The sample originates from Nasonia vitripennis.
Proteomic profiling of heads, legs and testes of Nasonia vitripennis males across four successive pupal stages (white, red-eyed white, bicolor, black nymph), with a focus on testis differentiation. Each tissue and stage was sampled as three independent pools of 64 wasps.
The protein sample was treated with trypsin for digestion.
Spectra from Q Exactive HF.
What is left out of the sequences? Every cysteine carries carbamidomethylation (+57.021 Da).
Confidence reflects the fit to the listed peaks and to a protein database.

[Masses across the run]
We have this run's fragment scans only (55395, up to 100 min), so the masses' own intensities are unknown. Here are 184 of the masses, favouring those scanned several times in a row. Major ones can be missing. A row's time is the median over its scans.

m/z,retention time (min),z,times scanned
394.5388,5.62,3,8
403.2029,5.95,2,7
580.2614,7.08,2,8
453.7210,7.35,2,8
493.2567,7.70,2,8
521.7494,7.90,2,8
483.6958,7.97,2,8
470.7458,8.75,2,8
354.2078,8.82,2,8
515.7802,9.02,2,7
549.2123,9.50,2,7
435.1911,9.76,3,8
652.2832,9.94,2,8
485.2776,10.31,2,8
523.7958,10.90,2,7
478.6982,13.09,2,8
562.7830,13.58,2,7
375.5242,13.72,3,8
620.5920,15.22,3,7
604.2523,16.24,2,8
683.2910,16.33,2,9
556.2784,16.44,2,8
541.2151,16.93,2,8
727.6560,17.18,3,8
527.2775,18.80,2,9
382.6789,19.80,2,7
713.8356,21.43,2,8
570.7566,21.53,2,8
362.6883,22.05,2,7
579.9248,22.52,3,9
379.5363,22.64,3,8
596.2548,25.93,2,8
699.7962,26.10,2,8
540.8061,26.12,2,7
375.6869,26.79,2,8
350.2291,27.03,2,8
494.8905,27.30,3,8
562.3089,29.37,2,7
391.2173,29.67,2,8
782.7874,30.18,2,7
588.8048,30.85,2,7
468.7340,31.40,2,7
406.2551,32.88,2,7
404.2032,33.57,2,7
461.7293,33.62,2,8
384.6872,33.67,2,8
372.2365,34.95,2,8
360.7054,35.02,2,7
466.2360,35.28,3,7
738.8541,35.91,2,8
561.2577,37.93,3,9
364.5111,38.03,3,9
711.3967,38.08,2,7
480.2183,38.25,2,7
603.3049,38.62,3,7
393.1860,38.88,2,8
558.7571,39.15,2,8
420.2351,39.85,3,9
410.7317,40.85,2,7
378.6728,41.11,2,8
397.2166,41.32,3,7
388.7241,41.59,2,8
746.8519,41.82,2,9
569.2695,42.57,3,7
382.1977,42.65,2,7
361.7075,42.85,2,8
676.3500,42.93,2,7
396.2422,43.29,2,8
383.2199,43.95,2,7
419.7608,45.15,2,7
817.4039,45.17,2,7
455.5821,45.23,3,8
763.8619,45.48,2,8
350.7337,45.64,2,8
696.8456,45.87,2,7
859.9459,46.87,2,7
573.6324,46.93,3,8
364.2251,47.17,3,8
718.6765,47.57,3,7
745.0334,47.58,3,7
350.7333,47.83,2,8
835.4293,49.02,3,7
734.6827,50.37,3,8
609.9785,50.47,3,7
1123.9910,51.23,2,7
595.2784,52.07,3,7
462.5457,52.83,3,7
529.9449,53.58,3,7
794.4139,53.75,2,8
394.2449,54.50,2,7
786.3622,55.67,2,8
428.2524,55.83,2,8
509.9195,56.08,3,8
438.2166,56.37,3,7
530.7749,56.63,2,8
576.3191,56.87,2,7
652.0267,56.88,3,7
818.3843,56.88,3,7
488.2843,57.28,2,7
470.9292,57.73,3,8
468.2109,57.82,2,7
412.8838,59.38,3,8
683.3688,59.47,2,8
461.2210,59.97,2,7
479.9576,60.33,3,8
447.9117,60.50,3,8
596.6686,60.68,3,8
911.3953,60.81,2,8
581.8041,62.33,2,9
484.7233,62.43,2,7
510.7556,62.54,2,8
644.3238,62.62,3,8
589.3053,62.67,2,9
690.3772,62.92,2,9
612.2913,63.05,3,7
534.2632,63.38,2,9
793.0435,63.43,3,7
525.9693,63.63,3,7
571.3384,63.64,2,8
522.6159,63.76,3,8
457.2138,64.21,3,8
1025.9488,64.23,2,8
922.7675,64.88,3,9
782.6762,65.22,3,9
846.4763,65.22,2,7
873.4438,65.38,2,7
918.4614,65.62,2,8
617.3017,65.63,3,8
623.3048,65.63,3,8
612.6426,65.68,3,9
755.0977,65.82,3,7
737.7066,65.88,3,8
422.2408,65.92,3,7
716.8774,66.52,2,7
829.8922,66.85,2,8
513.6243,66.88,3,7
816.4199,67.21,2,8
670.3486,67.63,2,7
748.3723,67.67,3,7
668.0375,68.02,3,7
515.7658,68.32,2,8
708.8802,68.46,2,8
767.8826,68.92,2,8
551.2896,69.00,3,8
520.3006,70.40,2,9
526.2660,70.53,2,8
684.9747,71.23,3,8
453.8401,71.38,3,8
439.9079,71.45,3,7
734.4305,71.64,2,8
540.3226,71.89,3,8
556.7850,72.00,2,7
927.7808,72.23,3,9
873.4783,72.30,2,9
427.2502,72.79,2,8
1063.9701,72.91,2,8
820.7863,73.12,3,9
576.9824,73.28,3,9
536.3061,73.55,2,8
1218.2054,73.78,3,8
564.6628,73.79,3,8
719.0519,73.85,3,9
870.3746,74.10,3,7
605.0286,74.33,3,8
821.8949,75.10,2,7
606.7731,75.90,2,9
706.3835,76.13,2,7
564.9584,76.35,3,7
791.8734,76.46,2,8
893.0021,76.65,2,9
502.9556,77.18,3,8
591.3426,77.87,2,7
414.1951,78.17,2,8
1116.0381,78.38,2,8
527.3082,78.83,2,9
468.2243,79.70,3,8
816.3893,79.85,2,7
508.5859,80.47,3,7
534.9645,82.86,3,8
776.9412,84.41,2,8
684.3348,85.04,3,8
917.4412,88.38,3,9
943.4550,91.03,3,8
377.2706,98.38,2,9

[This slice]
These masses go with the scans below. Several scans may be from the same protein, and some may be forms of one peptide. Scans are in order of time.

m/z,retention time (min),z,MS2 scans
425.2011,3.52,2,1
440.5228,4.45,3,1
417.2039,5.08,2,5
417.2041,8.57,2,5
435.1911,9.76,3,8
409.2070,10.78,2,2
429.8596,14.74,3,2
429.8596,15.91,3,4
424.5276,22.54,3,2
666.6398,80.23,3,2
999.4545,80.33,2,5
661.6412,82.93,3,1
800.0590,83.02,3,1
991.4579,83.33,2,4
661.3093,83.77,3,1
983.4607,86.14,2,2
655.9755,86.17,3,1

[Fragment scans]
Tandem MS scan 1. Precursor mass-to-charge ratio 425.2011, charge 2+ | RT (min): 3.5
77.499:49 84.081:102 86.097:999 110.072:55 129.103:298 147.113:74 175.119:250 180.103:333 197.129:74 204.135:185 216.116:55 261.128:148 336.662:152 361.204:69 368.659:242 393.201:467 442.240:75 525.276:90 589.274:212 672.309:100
Matched peaks:
  147.11 y1 +K
  204.14 y2 +G
  442.24 y4 +TH
  589.27 y5 +M[+15.9949]
  368.66 y6^2 +M[+15.9949]
  261.13 b2 +IM[+15.9949]
  129.10 y1-H2O
  525.28 y5-CH4SO
  672.31 y6-CH4SO
  336.66 y6-CH4SO^2
  197.13 b2-CH4SO
  393.20 precursor-CH4SO^2
  84.08 imm K-NH3
  86.10 imm L/I
  110.07 imm H
Peptide call: IM[+15.9949]M[+15.9949]THGK (99%)
Source protein: Uncharacterized protein (A0A7M7TCF4)

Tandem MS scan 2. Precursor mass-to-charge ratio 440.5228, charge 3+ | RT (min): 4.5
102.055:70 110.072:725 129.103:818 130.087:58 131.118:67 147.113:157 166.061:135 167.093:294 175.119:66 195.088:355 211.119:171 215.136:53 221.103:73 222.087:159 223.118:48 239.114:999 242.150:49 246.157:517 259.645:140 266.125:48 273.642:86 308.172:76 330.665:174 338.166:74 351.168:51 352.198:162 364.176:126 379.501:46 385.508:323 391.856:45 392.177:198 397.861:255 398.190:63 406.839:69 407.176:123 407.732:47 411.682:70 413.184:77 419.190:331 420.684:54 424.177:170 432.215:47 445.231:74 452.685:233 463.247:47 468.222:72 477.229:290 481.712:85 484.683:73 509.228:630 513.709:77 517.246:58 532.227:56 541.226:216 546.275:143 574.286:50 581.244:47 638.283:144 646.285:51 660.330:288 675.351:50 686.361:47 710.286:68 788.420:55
Matched peaks:
  147.11 y1 +K
  351.17 y3 +GM[+15.9949]
  484.68 y8^2
  541.23 y9^2 +L
  406.84 y10^3 +H
  239.11 b2 +TH
  352.20 b3 +L
  546.28 b5 +GH
  273.64 b5^2
  338.17 b6^2 +E
  513.71 b9^2 +M[+31.9898]MG
  129.10 y1-H2O
  130.09 y1-NH3
  581.24 y5-CH4SO
  710.29 y6-CH4SO
  452.69 y8-CH4SO^2
  509.23 y9-CH4SO^2
  532.23 y9-H2O^2
  221.10 b2-H2O
  211.12 a2
  419.19 precursor-CH4SO^3
  308.17 internal HLG
  445.23 internal HLGH
  102.06 imm E
  110.07 imm H
Peptide call: THLGHEM[+31.9898]MGM[+15.9949]K (45%); THLGHEMM[+31.9898]GM[+15.9949]K (45%)
Positional isomers that this scan does not fully resolve.
Source protein: Uncharacterized protein (A0A7M7TCF4)

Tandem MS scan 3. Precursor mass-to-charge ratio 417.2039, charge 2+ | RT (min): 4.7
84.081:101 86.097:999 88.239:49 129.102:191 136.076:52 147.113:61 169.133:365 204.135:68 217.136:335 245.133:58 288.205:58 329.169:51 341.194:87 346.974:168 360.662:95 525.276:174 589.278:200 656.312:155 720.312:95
Compared with scan 1, this peptide measures about 15.99 Da lighter. The peaks in common include that scan's y1, y2 and y5. Shifted by that mass, divided by the ion's charge: that scan's b2 to 245.13, y6^2 to 360.66.
Matched peaks:
  147.11 y1 +K
  204.14 y2 +G
  341.19 y3 +H
  589.28 y5 +M[+15.9949]T
  720.31 y6 +M
  360.66 y6^2
  245.13 b2 +IM
  129.10 y1-H2O
  525.28 y5-CH4SO
  217.14 a2
  84.08 imm K-NH3
  86.10 imm L/I
Peptide call: IMM[+15.9949]THGK (99%)
Source protein: Uncharacterized protein (A0A7M7TCF4)

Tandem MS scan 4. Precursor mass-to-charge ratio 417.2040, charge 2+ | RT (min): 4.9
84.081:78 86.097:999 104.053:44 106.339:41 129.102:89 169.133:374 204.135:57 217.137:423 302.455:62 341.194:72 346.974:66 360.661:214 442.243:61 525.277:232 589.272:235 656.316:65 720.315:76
Same precursor as scan 3 and at about the same time. Recurring here: scan 3's y2, y3, y5, y6 and y6^2.
Matched peaks:
  204.14 y2 +GK
  341.19 y3 +H
  442.24 y4 +T
  589.27 y5 +M[+15.9949]
  720.32 y6 +M
  360.66 y6^2
  129.10 y1-H2O
  525.28 y5-CH4SO
  656.32 y6-CH4SO
  217.14 a2
  84.08 imm K-NH3
  86.10 imm L/I
  104.05 imm M
Peptide call: IMM[+15.9949]THGK (98%)
Source protein: Uncharacterized protein (A0A7M7TCF4)

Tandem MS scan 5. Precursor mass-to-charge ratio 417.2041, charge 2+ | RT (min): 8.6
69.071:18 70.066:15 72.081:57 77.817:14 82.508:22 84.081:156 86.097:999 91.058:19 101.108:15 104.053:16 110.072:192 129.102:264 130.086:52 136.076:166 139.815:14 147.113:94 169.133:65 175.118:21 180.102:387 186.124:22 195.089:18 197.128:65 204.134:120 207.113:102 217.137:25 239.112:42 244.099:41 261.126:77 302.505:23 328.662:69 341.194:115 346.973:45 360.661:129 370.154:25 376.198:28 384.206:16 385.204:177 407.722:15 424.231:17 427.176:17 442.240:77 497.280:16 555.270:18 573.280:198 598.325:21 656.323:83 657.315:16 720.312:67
Same precursor as scan 4, but 4 min later. A modification may sit on another residue here, which would move the fragments between the two sites. The peaks in common include that scan's y2, y3, y4, y6 and y6^2.
Matched peaks:
  147.11 y1 +K
  204.13 y2 +G
  341.19 y3 +H
  442.24 y4 +T
  573.28 y5 +M
  720.31 y6 +M[+15.9949]
  360.66 y6^2
  261.13 b2 +IM[+15.9949]
  129.10 y1-H2O
  130.09 y1-NH3
  186.12 y2-H2O
  424.23 y4-H2O
  555.27 y5-H2O
  328.66 y6-CH4SO^2
  197.13 b2-CH4SO
  385.20 precursor-CH4SO^2
  195.09 internal HG
  239.11 internal TH
  370.15 internal MTH
  427.18 internal MTHG
  84.08 imm K-NH3
  86.10 imm L/I
  101.11 imm K
  104.05 imm M
  110.07 imm H
Peptide call: IM[+15.9949]MTHGK (99%)
Source protein: Uncharacterized protein (A0A7M7TCF4)

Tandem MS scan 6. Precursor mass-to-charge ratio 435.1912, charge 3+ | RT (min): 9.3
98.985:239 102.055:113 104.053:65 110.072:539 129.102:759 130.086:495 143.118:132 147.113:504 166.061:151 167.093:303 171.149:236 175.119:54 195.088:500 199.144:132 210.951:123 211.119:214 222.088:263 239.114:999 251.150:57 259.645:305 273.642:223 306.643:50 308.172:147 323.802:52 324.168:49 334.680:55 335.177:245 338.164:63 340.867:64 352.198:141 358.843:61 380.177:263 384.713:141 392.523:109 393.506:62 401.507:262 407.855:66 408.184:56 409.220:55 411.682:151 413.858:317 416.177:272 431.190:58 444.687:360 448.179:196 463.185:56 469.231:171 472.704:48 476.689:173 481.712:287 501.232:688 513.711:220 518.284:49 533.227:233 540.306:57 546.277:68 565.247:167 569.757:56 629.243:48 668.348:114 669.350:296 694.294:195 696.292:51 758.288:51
Matched peaks:
  147.11 y1 +K
  335.18 y3 +GM
  629.24 y5 +M[+15.9949]M[+15.9949]
  758.29 y6 +E
  448.18 y7^2 +H
  476.69 y8^2 +G
  533.23 y9^2 +L
  401.51 y10^3 +H
  239.11 b2 +TH
  352.20 b3 +L
  409.22 b4 +G
  546.28 b5 +H
  273.64 b5^2
  338.16 b6^2 +E
  411.68 b7^2 +M[+15.9949]
  513.71 b9^2 +M[+15.9949]G
  129.10 y1-H2O
  130.09 y1-NH3
  565.25 y5-CH4SO
  694.29 y6-CH4SO
  416.18 y7-CH4SO^2
  444.69 y8-CH4SO^2
  501.23 y9-CH4SO^2
  211.12 a2
  518.28 a5
  413.86 precursor-CH4SO^3
  308.17 internal HLG
  102.06 imm E
  104.05 imm M
  110.07 imm H
Peptide call: THLGHEM[+15.9949]M[+15.9949]GMK (95%)
Source protein: Uncharacterized protein (A0A7M7TCF4)

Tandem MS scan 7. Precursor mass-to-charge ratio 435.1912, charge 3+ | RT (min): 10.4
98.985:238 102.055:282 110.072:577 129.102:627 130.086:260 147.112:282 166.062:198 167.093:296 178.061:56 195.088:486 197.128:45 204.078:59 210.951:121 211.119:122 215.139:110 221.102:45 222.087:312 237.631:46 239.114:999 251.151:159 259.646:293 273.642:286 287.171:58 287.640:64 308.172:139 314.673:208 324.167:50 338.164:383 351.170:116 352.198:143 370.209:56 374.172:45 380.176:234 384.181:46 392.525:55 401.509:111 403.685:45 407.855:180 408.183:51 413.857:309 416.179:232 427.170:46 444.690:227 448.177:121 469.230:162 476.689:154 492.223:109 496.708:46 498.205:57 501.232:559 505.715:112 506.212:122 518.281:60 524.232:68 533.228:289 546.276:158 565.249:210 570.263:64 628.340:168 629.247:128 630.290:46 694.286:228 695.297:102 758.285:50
The same precursor as scan 6. A modification may sit on another residue here, which would move the fragments between the two sites. Shared peaks include that scan's b6^2, y1, y5, y6, y7^2, y8^2, y9^2 and y10^3.
Matched peaks:
  147.11 y1 +K
  351.17 y3 +GM[+15.9949]
  498.21 y4 +M[+15.9949]
  629.25 y5 +M
  758.29 y6 +E
  448.18 y7^2 +H
  476.69 y8^2 +G
  533.23 y9^2 +L
  401.51 y10^3 +H
  239.11 b2 +TH
  352.20 b3 +L
  546.28 b5 +GH
  273.64 b5^2
  338.16 b6^2 +E
  403.69 b7^2 +M
  505.72 b9^2 +M[+15.9949]G
  129.10 y1-H2O
  130.09 y1-NH3
  287.17 y3-CH4SO
  565.25 y5-CH4SO
  694.29 y6-CH4SO
  416.18 y7-CH4SO^2
  444.69 y8-CH4SO^2
  501.23 y9-CH4SO^2
  524.23 y9-H2O^2
  221.10 b2-H2O
  496.71 b9-H2O^2
  211.12 a2
  518.28 a5
  413.86 precursor-CH4SO^3
  308.17 internal HLG
  102.06 imm E
  110.07 imm H
Peptide call: THLGHEMM[+15.9949]GM[+15.9949]K (98%)
Source protein: Uncharacterized protein (A0A7M7TCF4)

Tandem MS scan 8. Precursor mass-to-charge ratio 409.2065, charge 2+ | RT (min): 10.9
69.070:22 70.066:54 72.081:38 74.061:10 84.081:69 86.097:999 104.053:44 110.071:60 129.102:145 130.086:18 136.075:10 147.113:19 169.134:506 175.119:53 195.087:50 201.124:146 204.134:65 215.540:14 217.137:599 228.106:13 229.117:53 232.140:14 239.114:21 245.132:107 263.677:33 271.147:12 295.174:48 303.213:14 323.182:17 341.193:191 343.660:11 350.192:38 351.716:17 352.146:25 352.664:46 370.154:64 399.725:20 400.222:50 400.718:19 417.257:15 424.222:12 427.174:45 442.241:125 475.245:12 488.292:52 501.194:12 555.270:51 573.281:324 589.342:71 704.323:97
Relative to scan 3, the neutral mass is about 15.99 Da lighter. Recurring here: scan 3's b2, y1, y2 and y3. Shifted by that mass, divided by the ion's charge: that scan's y5 to 573.28, y6 to 704.32, y6^2 to 352.66.
Matched peaks:
  147.11 y1 +K
  204.13 y2 +G
  341.19 y3 +H
  442.24 y4 +T
  573.28 y5 +M
  704.32 y6 +M
  352.66 y6^2
  245.13 b2 +IM
  129.10 y1-H2O
  130.09 y1-NH3
  323.18 y3-H2O
  555.27 y5-H2O
  343.66 y6-H2O^2
  217.14 a2
  195.09 internal HG
  239.11 internal TH
  352.15 internal MTH-H2O
  370.15 internal MTH
  427.17 internal MTHG
  501.19 internal MMTH
  74.06 imm T
  84.08 imm K-NH3
  86.10 imm L/I
  104.05 imm M
  110.07 imm H
Peptide call: IMMTHGK (99%)
Source protein: Uncharacterized protein (A0A7M7TCF4)

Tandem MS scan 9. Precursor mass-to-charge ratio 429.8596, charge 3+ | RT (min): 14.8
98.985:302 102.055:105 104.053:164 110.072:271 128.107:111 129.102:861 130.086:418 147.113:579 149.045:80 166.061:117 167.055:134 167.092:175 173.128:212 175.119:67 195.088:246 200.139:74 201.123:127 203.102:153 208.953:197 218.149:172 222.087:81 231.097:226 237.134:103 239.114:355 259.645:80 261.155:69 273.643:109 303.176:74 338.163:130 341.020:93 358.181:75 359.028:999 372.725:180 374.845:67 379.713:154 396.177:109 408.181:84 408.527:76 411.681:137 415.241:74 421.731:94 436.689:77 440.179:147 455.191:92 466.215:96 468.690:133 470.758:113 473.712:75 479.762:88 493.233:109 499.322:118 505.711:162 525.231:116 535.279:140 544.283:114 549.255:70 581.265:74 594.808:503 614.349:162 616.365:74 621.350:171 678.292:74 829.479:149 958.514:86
Compared with scan 6, the neutral mass is about 15.99 Da lighter. Recurring here: that scan's b2, b5^2, b6^2, b7^2 and y1. Shifted by that mass, divided by the ion's charge: that scan's b9^2 to 505.71, y7^2 to 440.18, y8^2 to 468.69, y9^2 to 525.23, y10^3 to 396.18.
Matched peaks:
  147.11 y1 +K
  466.22 y4 +MGM
  440.18 y7^2 +HEM[+15.9949]
  468.69 y8^2 +G
  525.23 y9^2 +L
  396.18 y10^3 +H
  239.11 b2 +TH
  273.64 b5^2 +LGH
  338.16 b6^2 +E
  411.68 b7^2 +M[+15.9949]
  505.71 b9^2 +MG
  129.10 y1-H2O
  130.09 y1-NH3
  549.26 y5-CH4SO
  678.29 y6-CH4SO
  408.18 y7-CH4SO^2
  436.69 y8-CH4SO^2
  493.23 y9-CH4SO^2
  408.53 precursor-CH4SO^3
  102.06 imm E
  104.05 imm M
  110.07 imm H
Peptide call: THLGHEM[+15.9949]MGMK (98%)
Source protein: Uncharacterized protein (A0A7M7TCF4)
Probable second peptide in the scan: VTEESKDAPLAK (3+), giving b2 201.12, y2 218.15, y5 499.32, y6 614.35, y8 829.48, y9 958.51

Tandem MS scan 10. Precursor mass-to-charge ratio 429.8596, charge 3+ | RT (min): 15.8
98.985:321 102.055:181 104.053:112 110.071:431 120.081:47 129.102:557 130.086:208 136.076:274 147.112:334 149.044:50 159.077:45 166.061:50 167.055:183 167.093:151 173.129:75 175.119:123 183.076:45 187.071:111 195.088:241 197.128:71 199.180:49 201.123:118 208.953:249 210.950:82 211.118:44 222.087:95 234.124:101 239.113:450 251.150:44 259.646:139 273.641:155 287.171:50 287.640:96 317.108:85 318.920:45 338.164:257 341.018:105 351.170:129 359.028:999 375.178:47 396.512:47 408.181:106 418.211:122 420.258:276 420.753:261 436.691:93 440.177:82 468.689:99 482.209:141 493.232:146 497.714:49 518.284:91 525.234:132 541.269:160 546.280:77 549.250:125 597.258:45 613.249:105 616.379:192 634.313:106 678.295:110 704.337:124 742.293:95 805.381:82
Same precursor as scan 9. A modification may sit on another residue here, which would move the fragments between the two sites. Recurring here: scan 9's b2, b5^2, b6^2, y1, y7^2, y8^2 and y9^2.
Matched peaks:
  147.11 y1 +K
  351.17 y3 +GM[+15.9949]
  482.21 y4 +M
  613.25 y5 +M
  742.29 y6 +E
  440.18 y7^2 +H
  468.69 y8^2 +G
  525.23 y9^2 +L
  239.11 b2 +TH
  546.28 b5 +LGH
  273.64 b5^2
  338.16 b6^2 +E
  497.71 b9^2 +MMG
  129.10 y1-H2O
  130.09 y1-NH3
  287.17 y3-CH4SO
  418.21 y4-CH4SO
  549.25 y5-CH4SO
  678.30 y6-CH4SO
  408.18 y7-CH4SO^2
  436.69 y8-CH4SO^2
  493.23 y9-CH4SO^2
  211.12 a2
  518.28 a5
  102.06 imm E
  104.05 imm M
  110.07 imm H
Peptide call: THLGHEMMGM[+15.9949]K (98%)
Source protein: Uncharacterized protein (A0A7M7TCF4)

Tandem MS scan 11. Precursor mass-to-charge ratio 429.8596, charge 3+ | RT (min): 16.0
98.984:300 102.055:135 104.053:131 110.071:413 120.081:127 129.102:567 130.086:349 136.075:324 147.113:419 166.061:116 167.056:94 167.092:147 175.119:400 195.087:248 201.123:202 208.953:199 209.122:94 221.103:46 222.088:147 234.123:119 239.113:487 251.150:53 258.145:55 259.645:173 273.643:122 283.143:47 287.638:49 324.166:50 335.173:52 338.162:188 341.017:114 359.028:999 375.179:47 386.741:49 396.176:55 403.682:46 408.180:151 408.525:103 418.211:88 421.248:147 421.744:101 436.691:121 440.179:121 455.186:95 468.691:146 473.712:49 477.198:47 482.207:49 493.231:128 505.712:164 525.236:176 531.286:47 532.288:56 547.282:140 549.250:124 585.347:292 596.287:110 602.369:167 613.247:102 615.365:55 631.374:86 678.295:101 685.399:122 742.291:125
The same precursor as scan 9. A modification may sit on another residue here, which would move the fragments between the two sites. Recurring here: that scan's b5^2, b6^2, b9^2, y1, y7^2, y8^2, y9^2 and y10^3.
Matched peaks:
  147.11 y1 +K
  335.17 y3 +GM
  482.21 y4 +M[+15.9949]
  613.25 y5 +M
  742.29 y6 +E
  440.18 y7^2 +H
  468.69 y8^2 +G
  525.24 y9^2 +L
  396.18 y10^3 +H
  239.11 b2 +TH
  273.64 b5^2 +LGH
  338.16 b6^2 +E
  403.68 b7^2 +M
  477.20 b8^2 +M[+15.9949]
  505.71 b9^2 +G
  129.10 y1-H2O
  130.09 y1-NH3
  418.21 y4-CH4SO
  549.25 y5-CH4SO
  678.30 y6-CH4SO
  408.18 y7-CH4SO^2
  436.69 y8-CH4SO^2
  493.23 y9-CH4SO^2
  221.10 b2-H2O
  408.53 precursor-CH4SO^3
  102.06 imm E
  104.05 imm M
  110.07 imm H
Peptide call: THLGHEMM[+15.9949]GMK (98%)
Source protein: Uncharacterized protein (A0A7M7TCF4)

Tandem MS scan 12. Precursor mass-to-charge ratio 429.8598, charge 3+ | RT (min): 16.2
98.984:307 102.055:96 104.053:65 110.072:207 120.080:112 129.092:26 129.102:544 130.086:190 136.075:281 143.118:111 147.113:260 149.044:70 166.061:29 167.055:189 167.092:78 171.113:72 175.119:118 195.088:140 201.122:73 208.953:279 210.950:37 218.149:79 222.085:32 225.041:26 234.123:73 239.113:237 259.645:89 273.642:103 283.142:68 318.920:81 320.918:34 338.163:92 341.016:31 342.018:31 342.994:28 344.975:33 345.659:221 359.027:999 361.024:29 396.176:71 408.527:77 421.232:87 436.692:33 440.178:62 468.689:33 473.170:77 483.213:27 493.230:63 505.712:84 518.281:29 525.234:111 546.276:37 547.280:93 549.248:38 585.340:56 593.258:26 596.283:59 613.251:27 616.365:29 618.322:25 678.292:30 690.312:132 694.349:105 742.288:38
Matched peaks:
  147.11 y1 +K
  613.25 y5
  742.29 y6 +E
  440.18 y7^2 +H
  468.69 y8^2 +G
  525.23 y9^2 +L
  396.18 y10^3 +H
  239.11 b2 +TH
  546.28 b5 +LGH
  273.64 b5^2
  338.16 b6^2 +E
  505.71 b9^2 +M[+15.9949]MG
  129.10 y1-H2O
  130.09 y1-NH3
  549.25 y5-CH4SO
  678.29 y6-CH4SO
  436.69 y8-CH4SO^2
  493.23 y9-CH4SO^2
  518.28 a5
  408.53 precursor-CH4SO^3
  102.06 imm E
  104.05 imm M
  110.07 imm H
Peptide call: THLGHEM[+15.9949]MGMK (50%); THLGHEMM[+15.9949]GMK (45%)
Positional isomers that this scan does not fully resolve.
Source protein: Uncharacterized protein (A0A7M7TCF4)

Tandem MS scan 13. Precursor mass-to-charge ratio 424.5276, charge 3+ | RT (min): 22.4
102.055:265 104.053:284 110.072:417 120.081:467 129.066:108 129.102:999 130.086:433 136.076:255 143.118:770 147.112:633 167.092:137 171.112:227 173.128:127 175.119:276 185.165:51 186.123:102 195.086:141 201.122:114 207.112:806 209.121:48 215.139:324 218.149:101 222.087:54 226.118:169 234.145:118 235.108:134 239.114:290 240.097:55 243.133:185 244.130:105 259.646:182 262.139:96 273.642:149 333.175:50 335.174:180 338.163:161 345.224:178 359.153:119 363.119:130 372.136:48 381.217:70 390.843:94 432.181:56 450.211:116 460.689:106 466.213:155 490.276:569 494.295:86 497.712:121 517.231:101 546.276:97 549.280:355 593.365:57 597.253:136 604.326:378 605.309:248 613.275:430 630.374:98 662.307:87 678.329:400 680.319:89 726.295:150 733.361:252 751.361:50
Compared with scan 9, this peptide measures about 16.00 Da lighter. Recurring here: that scan's b2, b5^2, b6^2, y1 and y4. Shifted by that mass, divided by the ion's charge: that scan's b9^2 to 497.71, y7^2 to 432.18, y8^2 to 460.69, y9^2 to 517.23, y10^3 to 390.84.
Matched peaks:
  147.11 y1 +K
  335.17 y3 +GM
  466.21 y4 +M
  597.25 y5 +M
  726.30 y6 +E
  432.18 y7^2 +H
  460.69 y8^2 +G
  517.23 y9^2 +L
  390.84 y10^3 +H
  239.11 b2 +TH
  546.28 b5 +LGH
  273.64 b5^2
  338.16 b6^2 +E
  497.71 b9^2 +MMG
  129.10 y1-H2O
  130.09 y1-NH3
  102.06 imm E
  104.05 imm M
  110.07 imm H
Peptide call: THLGHEMMGMK (99%)
Source protein: Uncharacterized protein (A0A7M7TCF4)

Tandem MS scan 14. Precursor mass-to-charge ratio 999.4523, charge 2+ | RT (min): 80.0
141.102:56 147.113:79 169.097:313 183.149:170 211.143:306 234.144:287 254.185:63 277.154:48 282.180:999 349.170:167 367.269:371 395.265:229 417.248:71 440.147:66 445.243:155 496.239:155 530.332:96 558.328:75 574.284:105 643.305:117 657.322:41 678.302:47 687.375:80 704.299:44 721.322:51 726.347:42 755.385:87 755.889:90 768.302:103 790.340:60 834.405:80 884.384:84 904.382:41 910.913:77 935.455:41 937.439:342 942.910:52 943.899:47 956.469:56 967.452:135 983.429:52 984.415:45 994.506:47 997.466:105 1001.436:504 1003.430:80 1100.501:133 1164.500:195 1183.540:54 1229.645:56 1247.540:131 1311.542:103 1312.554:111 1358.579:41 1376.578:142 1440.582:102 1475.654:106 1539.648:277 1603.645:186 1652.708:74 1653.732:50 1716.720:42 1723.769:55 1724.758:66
Matched peaks:
  147.11 y1 +K
  234.14 y2 +S
  349.17 y3 +D
  496.24 y4 +F
  643.31 y5 +F
  790.34 y6 +M[+15.9949]
  904.38 y7 +N
  1001.44 y8 +P
  1164.50 y9 +Y
  1311.54 y10 +M[+15.9949]
  1440.58 y11 +E
  1603.65 y12 +Y
  1716.72 y13 +I
  942.91 y15^2 +PA
  211.14 b2 +LP
  282.18 b3 +A
  395.27 b4 +I
  558.33 b5 +Y
  687.38 b6 +E
  834.41 b7 +M[+15.9949]
  997.47 b8 +Y
  726.35 y6-CH4SO
  937.44 y8-CH4SO
  983.43 y8-H2O
  984.42 y8-NH3
  1100.50 y9-CH4SO
  1247.54 y10-CH4SO
  1376.58 y11-CH4SO
  1539.65 y12-CH4SO
  1723.77 y14-CH4SO
  910.91 y15-CH4SO^2
  183.15 a2
  254.19 a3
  367.27 a4
  530.33 a5
  967.45 precursor-CH4SO^2
  141.10 internal PA-CO
  169.10 internal PA
  277.15 internal IY
  440.15 internal YEM[+15.9949]
  445.24 internal PAIY
  574.28 internal PAIYE
  721.32 internal PAIYEM[+15.9949]
  768.30 internal PNM[+15.9949]FFD
  1312.55 y10 M+1
  1724.76 y14-CH4SO M+1
Peptide call: LPAIYEM[+15.9949]YPNM[+15.9949]FFDSK (99%)
Source protein: Uncharacterized protein (A0A7M7TCF4)

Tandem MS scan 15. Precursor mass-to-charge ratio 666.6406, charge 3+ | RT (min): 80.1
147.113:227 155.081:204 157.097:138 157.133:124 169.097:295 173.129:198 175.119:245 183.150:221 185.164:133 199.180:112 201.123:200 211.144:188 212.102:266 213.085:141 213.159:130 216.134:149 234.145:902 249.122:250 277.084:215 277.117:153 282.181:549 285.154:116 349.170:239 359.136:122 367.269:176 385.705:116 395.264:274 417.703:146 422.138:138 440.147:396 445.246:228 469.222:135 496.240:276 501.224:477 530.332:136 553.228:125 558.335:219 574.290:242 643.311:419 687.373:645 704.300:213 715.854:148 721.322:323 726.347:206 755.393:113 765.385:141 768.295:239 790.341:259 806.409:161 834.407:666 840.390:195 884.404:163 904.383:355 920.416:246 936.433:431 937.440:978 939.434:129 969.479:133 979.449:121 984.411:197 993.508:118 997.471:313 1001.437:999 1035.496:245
Same neutral mass as scan 14, in a different charge state and at about the same time. Recurring here: that scan's y1, y2, y3, y4, y5, y6, y7 and y8.
Matched peaks:
  147.11 y1 +K
  234.15 y2 +S
  349.17 y3 +D
  496.24 y4 +F
  643.31 y5 +F
  790.34 y6 +M[+15.9949]
  904.38 y7 +N
  1001.44 y8 +P
  501.22 y8^2
  211.14 b2 +LP
  282.18 b3 +A
  395.26 b4 +I
  558.34 b5 +Y
  687.37 b6 +E
  834.41 b7 +M[+15.9949]
  997.47 b8 +Y
  216.13 y2-H2O
  726.35 y6-CH4SO
  840.39 y7-CH4SO
  937.44 y8-CH4SO
  984.41 y8-NH3
  469.22 y8-CH4SO^2
  979.45 b8-H2O
  183.15 a2
  367.27 a4
  530.33 a5
  806.41 a7
  969.48 a8
  169.10 internal PA
  212.10 internal PN
  277.08 internal EM[+15.9949]
  359.14 internal PNM[+15.9949]
  422.14 internal YEM[+15.9949]-H2O
  440.15 internal YEM[+15.9949]
  445.25 internal PAIY
  574.29 internal PAIYE
  721.32 internal PAIYEM[+15.9949]
Peptide call: LPAIYEM[+15.9949]YPNM[+15.9949]FFDSK (98%)
Source protein: Uncharacterized protein (A0A7M7TCF4)

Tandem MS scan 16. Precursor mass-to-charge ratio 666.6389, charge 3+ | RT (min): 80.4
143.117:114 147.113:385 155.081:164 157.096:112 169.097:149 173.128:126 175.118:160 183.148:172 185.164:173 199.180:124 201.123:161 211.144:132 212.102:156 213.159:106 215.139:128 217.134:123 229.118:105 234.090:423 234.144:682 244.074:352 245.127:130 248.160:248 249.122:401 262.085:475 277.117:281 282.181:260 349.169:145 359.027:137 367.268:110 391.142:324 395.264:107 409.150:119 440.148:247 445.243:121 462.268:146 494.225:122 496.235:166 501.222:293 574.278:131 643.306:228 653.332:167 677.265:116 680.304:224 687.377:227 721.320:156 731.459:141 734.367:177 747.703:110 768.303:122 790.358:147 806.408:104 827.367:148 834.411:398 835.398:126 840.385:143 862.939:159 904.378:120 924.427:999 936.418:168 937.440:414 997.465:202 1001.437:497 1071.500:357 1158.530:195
Same neutral mass as scan 14, at another charge and at about the same time. The peaks in common include that scan's b8, y1, y2, y3, y4, y5, y7 and y8.
Matched peaks:
  147.11 y1 +K
  234.14 y2 +S
  349.17 y3 +D
  496.24 y4 +F
  643.31 y5 +F
  904.38 y7 +NM[+15.9949]
  1001.44 y8 +P
  501.22 y8^2
  211.14 b2 +LP
  282.18 b3 +A
  395.26 b4 +I
  687.38 b6 +YE
  834.41 b7 +M[+15.9949]
  997.47 b8 +Y
  840.39 y7-CH4SO
  937.44 y8-CH4SO
  183.15 a2
  367.27 a4
  806.41 a7
  409.15 internal NM[+15.9949]F
  440.15 internal YEM[+15.9949]
  445.24 internal PAIY
  721.32 internal PAIYEM[+15.9949]
  768.30 internal PNM[+15.9949]FFD
Peptide call: LPAIYEM[+15.9949]YPNM[+15.9949]FFDSK (99%)
Source protein: Uncharacterized protein (A0A7M7TCF4)

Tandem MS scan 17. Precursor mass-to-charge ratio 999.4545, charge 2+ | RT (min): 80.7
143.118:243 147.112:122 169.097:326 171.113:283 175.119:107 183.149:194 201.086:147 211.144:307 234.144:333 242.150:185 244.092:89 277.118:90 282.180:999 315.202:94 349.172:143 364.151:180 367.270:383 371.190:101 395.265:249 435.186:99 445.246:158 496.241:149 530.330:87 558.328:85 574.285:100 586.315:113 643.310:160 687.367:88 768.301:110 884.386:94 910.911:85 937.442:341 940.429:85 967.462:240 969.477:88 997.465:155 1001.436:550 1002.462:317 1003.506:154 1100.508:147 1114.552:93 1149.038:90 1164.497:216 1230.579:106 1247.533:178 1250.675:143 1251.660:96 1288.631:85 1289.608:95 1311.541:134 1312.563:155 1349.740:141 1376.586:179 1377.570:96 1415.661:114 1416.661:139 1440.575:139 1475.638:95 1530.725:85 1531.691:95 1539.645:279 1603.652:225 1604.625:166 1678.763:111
Same neutral mass as scan 16, in a different charge state and at about the same time. The peaks in common include that scan's b6, b8, y1, y2, y3, y4, y5 and y8.
Matched peaks:
  147.11 y1 +K
  234.14 y2 +S
  349.17 y3 +D
  496.24 y4 +F
  643.31 y5 +F
  1001.44 y8 +PNM[+15.9949]
  1164.50 y9 +Y
  1311.54 y10 +M[+15.9949]
  1440.58 y11 +E
  1603.65 y12 +Y
  211.14 b2 +LP
  282.18 b3 +A
  395.27 b4 +I
  558.33 b5 +Y
  687.37 b6 +E
  997.47 b8 +M[+15.9949]Y
  937.44 y8-CH4SO
  1100.51 y9-CH4SO
  1247.53 y10-CH4SO
  1376.59 y11-CH4SO
  1539.65 y12-CH4SO
  183.15 a2
  367.27 a4
  530.33 a5
  969.48 a8
  445.25 internal PAIY
  574.29 internal PAIYE
  768.30 internal PNM[+15.9949]FFD
Peptide call: LPAIYEM[+15.9949]YPNM[+15.9949]FFDSK (99%)
Source protein: Uncharacterized protein (A0A7M7TCF4)

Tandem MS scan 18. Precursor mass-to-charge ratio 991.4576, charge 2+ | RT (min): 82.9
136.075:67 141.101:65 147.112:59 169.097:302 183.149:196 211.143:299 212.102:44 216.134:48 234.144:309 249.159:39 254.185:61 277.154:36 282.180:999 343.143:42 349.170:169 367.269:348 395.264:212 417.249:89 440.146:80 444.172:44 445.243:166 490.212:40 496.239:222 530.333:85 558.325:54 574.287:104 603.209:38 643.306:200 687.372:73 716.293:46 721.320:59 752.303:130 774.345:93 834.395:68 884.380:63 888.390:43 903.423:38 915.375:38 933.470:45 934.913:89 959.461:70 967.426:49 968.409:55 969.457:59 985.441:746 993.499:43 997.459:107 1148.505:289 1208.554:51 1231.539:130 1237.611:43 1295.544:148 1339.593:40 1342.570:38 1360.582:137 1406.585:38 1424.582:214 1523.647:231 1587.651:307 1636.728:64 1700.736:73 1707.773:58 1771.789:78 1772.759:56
Compared with scan 14, the neutral mass is about 15.99 Da lighter. Shared peaks include that scan's b6, b7, b8, y1, y2, y3, y4 and y5. Moved by the same mass: scan 14's y6 to 774.35, y7 to 888.39, y8 to 985.44, y9 to 1148.51, y10 to 1295.54.
Matched peaks:
  147.11 y1 +K
  234.14 y2 +S
  349.17 y3 +D
  496.24 y4 +F
  643.31 y5 +F
  774.35 y6 +M
  888.39 y7 +N
  985.44 y8 +P
  1148.51 y9 +Y
  1295.54 y10 +M[+15.9949]
  1424.58 y11 +E
  1587.65 y12 +Y
  1700.74 y13 +I
  934.91 y15^2 +PA
  211.14 b2 +LP
  282.18 b3 +A
  395.26 b4 +I
  558.33 b5 +Y
  687.37 b6 +E
  834.40 b7 +M[+15.9949]
  997.46 b8 +Y
  1208.55 b10 +PN
  1339.59 b11 +M
  216.13 y2-H2O
  967.43 y8-H2O
  968.41 y8-NH3
  1231.54 y10-CH4SO
  1360.58 y11-CH4SO
  1406.59 y11-H2O
  1523.65 y12-CH4SO
  1636.73 y13-CH4SO
  1707.77 y14-CH4SO
  933.47 b8-CH4SO
  1771.79 b15-CH4SO
  183.15 a2
  254.19 a3
  367.27 a4
  530.33 a5
  959.46 precursor-CH4SO^2
  141.10 internal PA-CO
  169.10 internal PA
  212.10 internal PN
  249.16 internal IY-CO
  277.15 internal IY
  343.14 internal PNM
  440.15 internal YEM[+15.9949]
  445.24 internal PAIY
  490.21 internal PNMF
  574.29 internal PAIYE
  603.21 internal YEM[+15.9949]Y
  721.32 internal PAIYEM[+15.9949]
  752.30 internal PNMFFD
  136.08 imm Y
Peptide call: LPAIYEM[+15.9949]YPNMFFDSK (99%)
Source protein: Uncharacterized protein (A0A7M7TCF4)

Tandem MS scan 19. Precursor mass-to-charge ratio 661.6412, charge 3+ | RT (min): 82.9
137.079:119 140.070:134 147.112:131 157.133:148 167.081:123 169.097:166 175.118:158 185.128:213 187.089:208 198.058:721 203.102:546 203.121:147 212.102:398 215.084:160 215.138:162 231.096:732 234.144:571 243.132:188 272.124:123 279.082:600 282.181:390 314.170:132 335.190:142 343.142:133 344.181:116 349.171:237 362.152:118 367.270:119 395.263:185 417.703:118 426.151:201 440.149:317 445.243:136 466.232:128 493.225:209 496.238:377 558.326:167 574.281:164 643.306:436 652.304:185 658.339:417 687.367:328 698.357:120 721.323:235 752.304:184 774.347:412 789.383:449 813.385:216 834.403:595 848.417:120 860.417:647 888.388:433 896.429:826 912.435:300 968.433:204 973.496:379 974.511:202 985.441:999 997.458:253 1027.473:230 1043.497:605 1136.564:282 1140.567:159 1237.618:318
Matched peaks:
  147.11 y1 +K
  234.14 y2 +S
  349.17 y3 +D
  496.24 y4 +F
  643.31 y5 +F
  774.35 y6 +M
  888.39 y7 +N
  985.44 y8 +P
  493.23 y8^2
  282.18 b3 +LPA
  395.26 b4 +I
  558.33 b5 +Y
  687.37 b6 +E
  834.40 b7 +M[+15.9949]
  997.46 b8 +Y
  367.27 a4
  343.14 internal PNM
  440.15 internal YEM[+15.9949]
  445.24 internal PAIY
  574.28 internal PAIYE
  721.32 internal PAIYEM[+15.9949]
  752.30 internal PNMFFD
Peptide call: LPAIYEM[+15.9949]YPNMFFDSK as its M+1 isotope (99%)
Source protein: Uncharacterized protein (A0A7M7TCF4)

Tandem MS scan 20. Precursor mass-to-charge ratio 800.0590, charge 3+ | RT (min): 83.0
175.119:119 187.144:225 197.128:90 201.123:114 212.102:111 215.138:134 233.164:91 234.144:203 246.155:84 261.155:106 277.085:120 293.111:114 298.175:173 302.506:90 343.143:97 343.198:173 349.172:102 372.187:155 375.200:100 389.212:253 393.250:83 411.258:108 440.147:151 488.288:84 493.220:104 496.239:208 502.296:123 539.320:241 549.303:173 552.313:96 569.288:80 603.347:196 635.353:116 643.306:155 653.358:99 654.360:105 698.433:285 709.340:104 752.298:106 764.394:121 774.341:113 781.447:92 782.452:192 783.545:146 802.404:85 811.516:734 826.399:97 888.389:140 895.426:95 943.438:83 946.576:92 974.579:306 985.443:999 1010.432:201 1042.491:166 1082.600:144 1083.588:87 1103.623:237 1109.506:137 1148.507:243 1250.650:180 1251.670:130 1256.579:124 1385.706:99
Compared with scan 15, the neutral mass is about 400.26 Da heavier. The peaks in common include that scan's y2, y3, y4 and y5.
Matched peaks:
  234.14 y2 +SK
  349.17 y3 +D
  496.24 y4 +F
  643.31 y5 +F
  774.34 y6 +M
  888.39 y7 +N
  985.44 y8 +P
  493.22 y8^2
  1148.51 y9 +Y
  261.16 b2 +FI
  698.43 b6
  811.52 b7 +I
  974.58 b8 +Y
  1103.62 b9 +E
  552.31 b9^2
  1250.65 b10 +M[+15.9949]
  233.16 a2
  212.10 internal PN
  277.09 internal EM[+15.9949]
  293.11 internal YE
  343.14 internal PNM
  440.15 internal YEM[+15.9949]
Peptide call: FIRLPAIYEM[+15.9949]YPNMFFDSK (99%)
Source protein: Uncharacterized protein (A0A7M7TCF4)

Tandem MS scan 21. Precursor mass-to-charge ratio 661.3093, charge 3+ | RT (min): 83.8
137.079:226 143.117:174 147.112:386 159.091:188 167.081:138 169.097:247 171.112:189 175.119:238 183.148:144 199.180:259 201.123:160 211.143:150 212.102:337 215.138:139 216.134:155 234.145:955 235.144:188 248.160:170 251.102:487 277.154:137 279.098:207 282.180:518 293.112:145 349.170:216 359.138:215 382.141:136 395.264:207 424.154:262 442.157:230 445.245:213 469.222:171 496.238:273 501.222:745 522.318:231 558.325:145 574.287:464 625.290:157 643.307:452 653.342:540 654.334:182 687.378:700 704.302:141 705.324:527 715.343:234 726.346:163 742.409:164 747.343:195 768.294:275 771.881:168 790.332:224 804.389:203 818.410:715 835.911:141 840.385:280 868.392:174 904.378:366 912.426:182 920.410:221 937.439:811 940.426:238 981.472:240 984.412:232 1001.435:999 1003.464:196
Same neutral mass as scan 18, in a different charge state. A modification may sit on another residue here, which would move the fragments between the two sites. The peaks in common include that scan's b3, b4, b5, y1, y2, y3, y4 and y5.
Matched peaks:
  147.11 y1 +K
  234.15 y2 +S
  349.17 y3 +D
  496.24 y4 +F
  643.31 y5 +F
  904.38 y7 +NM[+15.9949]
  1001.44 y8 +P
  501.22 y8^2
  211.14 b2 +LP
  282.18 b3 +A
  395.26 b4 +I
  558.33 b5 +Y
  818.41 b7 +EM
  981.47 b8 +Y
  216.13 y2-H2O
  625.29 y5-H2O
  726.35 y6-CH4SO
  840.39 y7-CH4SO
  937.44 y8-CH4SO
  984.41 y8-NH3
  469.22 y8-CH4SO^2
  183.15 a2
  169.10 internal PA
  212.10 internal PN
  277.15 internal IY
  293.11 internal YE
  359.14 internal PNM[+15.9949]
  424.15 internal YEM
  445.25 internal PAIY
  574.29 internal PAIYE
  705.32 internal PAIYEM
Peptide call: LPAIYEMYPNM[+15.9949]FFDSK (99%)
Source protein: Uncharacterized protein (A0A7M7TCF4)

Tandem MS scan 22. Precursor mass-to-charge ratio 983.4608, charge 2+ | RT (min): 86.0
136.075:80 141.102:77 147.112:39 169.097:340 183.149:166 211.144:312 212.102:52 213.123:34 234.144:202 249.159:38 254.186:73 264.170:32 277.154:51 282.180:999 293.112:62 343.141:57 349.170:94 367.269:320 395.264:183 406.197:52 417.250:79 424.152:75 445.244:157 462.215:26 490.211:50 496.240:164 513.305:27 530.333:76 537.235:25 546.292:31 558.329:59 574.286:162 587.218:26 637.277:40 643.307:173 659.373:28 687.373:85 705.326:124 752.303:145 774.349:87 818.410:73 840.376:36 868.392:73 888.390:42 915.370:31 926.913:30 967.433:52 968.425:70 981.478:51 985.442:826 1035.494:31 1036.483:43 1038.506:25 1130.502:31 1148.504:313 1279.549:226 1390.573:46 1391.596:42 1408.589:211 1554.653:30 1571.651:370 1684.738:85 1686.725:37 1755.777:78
Relative to scan 18, this peptide measures about 15.99 Da lighter. Recurring here: that scan's y2, y3, y4, y5, y6, y7, y8 and y9. Shifted by that mass: that scan's b7 to 818.41, b8 to 981.48, y10 to 1279.55, y11 to 1408.59, y12 to 1571.65.
Matched peaks:
  147.11 y1 +K
  234.14 y2 +S
  349.17 y3 +D
  496.24 y4 +F
  643.31 y5 +F
  774.35 y6 +M
  888.39 y7 +N
  985.44 y8 +P
  1148.50 y9 +Y
  1279.55 y10 +M
  1408.59 y11 +E
  1571.65 y12 +Y
  1684.74 y13 +I
  1755.78 y14 +A
  926.91 y15^2 +P
  211.14 b2 +LP
  282.18 b3 +A
  395.26 b4 +I
  558.33 b5 +Y
  687.37 b6 +E
  818.41 b7 +M
  981.48 b8 +Y
  967.43 y8-H2O
  968.43 y8-NH3
  1130.50 y9-H2O
  1390.57 y11-H2O
  264.17 b3-H2O
  183.15 a2
  254.19 a3
  367.27 a4
  530.33 a5
  659.37 a6
  141.10 internal PA-CO
  169.10 internal PA
  212.10 internal PN
  249.16 internal IY-CO
  277.15 internal IY
  293.11 internal YE
  343.14 internal PNM
  406.20 internal IYE
  424.15 internal YEM
  445.24 internal PAIY
  490.21 internal PNMF
  537.24 internal IYEM
  574.29 internal PAIYE
  587.22 internal YEMY
  637.28 internal PNMFF
  705.33 internal PAIYEM
  752.30 internal PNMFFD
  136.08 imm Y
Peptide call: LPAIYEMYPNMFFDSK (99%)
Source protein: Uncharacterized protein (A0A7M7TCF4)

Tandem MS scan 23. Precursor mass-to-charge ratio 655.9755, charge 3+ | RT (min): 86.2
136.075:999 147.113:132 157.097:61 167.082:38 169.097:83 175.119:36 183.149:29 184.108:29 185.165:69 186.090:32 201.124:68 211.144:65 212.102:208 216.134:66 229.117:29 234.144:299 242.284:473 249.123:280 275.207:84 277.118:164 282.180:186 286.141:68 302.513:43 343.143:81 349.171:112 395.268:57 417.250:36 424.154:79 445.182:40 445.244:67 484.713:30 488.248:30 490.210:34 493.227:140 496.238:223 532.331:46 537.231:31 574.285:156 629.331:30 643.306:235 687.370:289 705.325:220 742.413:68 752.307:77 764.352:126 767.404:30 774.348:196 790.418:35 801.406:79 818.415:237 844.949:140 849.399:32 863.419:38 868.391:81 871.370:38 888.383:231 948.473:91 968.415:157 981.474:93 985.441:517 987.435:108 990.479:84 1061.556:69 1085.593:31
Same neutral mass as scan 22, in a different charge state and at about the same time. Recurring here: scan 22's y1, y2, y3, y4, y5, y6, y7 and y8.
Matched peaks:
  147.11 y1 +K
  234.14 y2 +S
  349.17 y3 +D
  496.24 y4 +F
  643.31 y5 +F
  774.35 y6 +M
  888.38 y7 +N
  985.44 y8 +P
  493.23 y8^2
  211.14 b2 +LP
  282.18 b3 +A
  395.27 b4 +I
  687.37 b6 +YE
  818.42 b7 +M
  981.47 b8 +Y
  216.13 y2-H2O
  871.37 y7-NH3
  968.42 y8-NH3
  484.71 y8-NH3^2
  183.15 a2
  790.42 a7
  169.10 internal PA
  184.11 internal PN-CO
  212.10 internal PN
  343.14 internal PNM
  424.15 internal YEM
  445.24 internal PAIY
  490.21 internal PNMF
  574.29 internal PAIYE
  705.33 internal PAIYEM
  752.31 internal PNMFFD
  136.08 imm Y
Peptide call: LPAIYEMYPNMFFDSK (99%)
Source protein: Uncharacterized protein (A0A7M7TCF4)

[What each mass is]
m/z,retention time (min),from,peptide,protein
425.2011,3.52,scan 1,IM[+15.9949]M[+15.9949]THGK,Uncharacterized protein (A0A7M7TCF4)
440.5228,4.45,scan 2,THLGHEM[+31.9898]MGM[+15.9949]K (site uncertain),Uncharacterized protein (A0A7M7TCF4)
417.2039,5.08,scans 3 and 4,IMM[+15.9949]THGK,Uncharacterized protein (A0A7M7TCF4)
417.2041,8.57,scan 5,IM[+15.9949]MTHGK,Uncharacterized protein (A0A7M7TCF4)
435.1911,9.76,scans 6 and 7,THLGHEMM[+15.9949]GM[+15.9949]K,Uncharacterized protein (A0A7M7TCF4)
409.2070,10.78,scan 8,IMMTHGK,Uncharacterized protein (A0A7M7TCF4)
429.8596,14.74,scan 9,THLGHEM[+15.9949]MGMK,Uncharacterized protein (A0A7M7TCF4)
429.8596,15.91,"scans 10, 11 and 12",THLGHEMMGM[+15.9949]K,Uncharacterized protein (A0A7M7TCF4)
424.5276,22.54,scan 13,THLGHEMMGMK,Uncharacterized protein (A0A7M7TCF4)
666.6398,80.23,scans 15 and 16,LPAIYEM[+15.9949]YPNM[+15.9949]FFDSK,Uncharacterized protein (A0A7M7TCF4)
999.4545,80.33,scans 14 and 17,LPAIYEM[+15.9949]YPNM[+15.9949]FFDSK,Uncharacterized protein (A0A7M7TCF4)
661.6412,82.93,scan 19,LPAIYEM[+15.9949]YPNMFFDSK as its M+1 isotope,Uncharacterized protein (A0A7M7TCF4)
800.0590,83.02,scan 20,FIRLPAIYEM[+15.9949]YPNMFFDSK,Uncharacterized protein (A0A7M7TCF4)
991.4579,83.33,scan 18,LPAIYEM[+15.9949]YPNMFFDSK,Uncharacterized protein (A0A7M7TCF4)
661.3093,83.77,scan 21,LPAIYEMYPNM[+15.9949]FFDSK,Uncharacterized protein (A0A7M7TCF4)
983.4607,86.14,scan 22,LPAIYEMYPNMFFDSK,Uncharacterized protein (A0A7M7TCF4)
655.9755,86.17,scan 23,LPAIYEMYPNMFFDSK,Uncharacterized protein (A0A7M7TCF4)

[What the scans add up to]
- Scans 1, 2, 3, 4, 5, 6, 7, 8, 9, 10, 11, 12, 13, 14, 15, 16, 17, 18, 19, 20, 21, 22 and 23: 4 peptides of Uncharacterized protein (A0A7M7TCF4). These scans cover residues 164-182 and 190-207 of its 782 residues.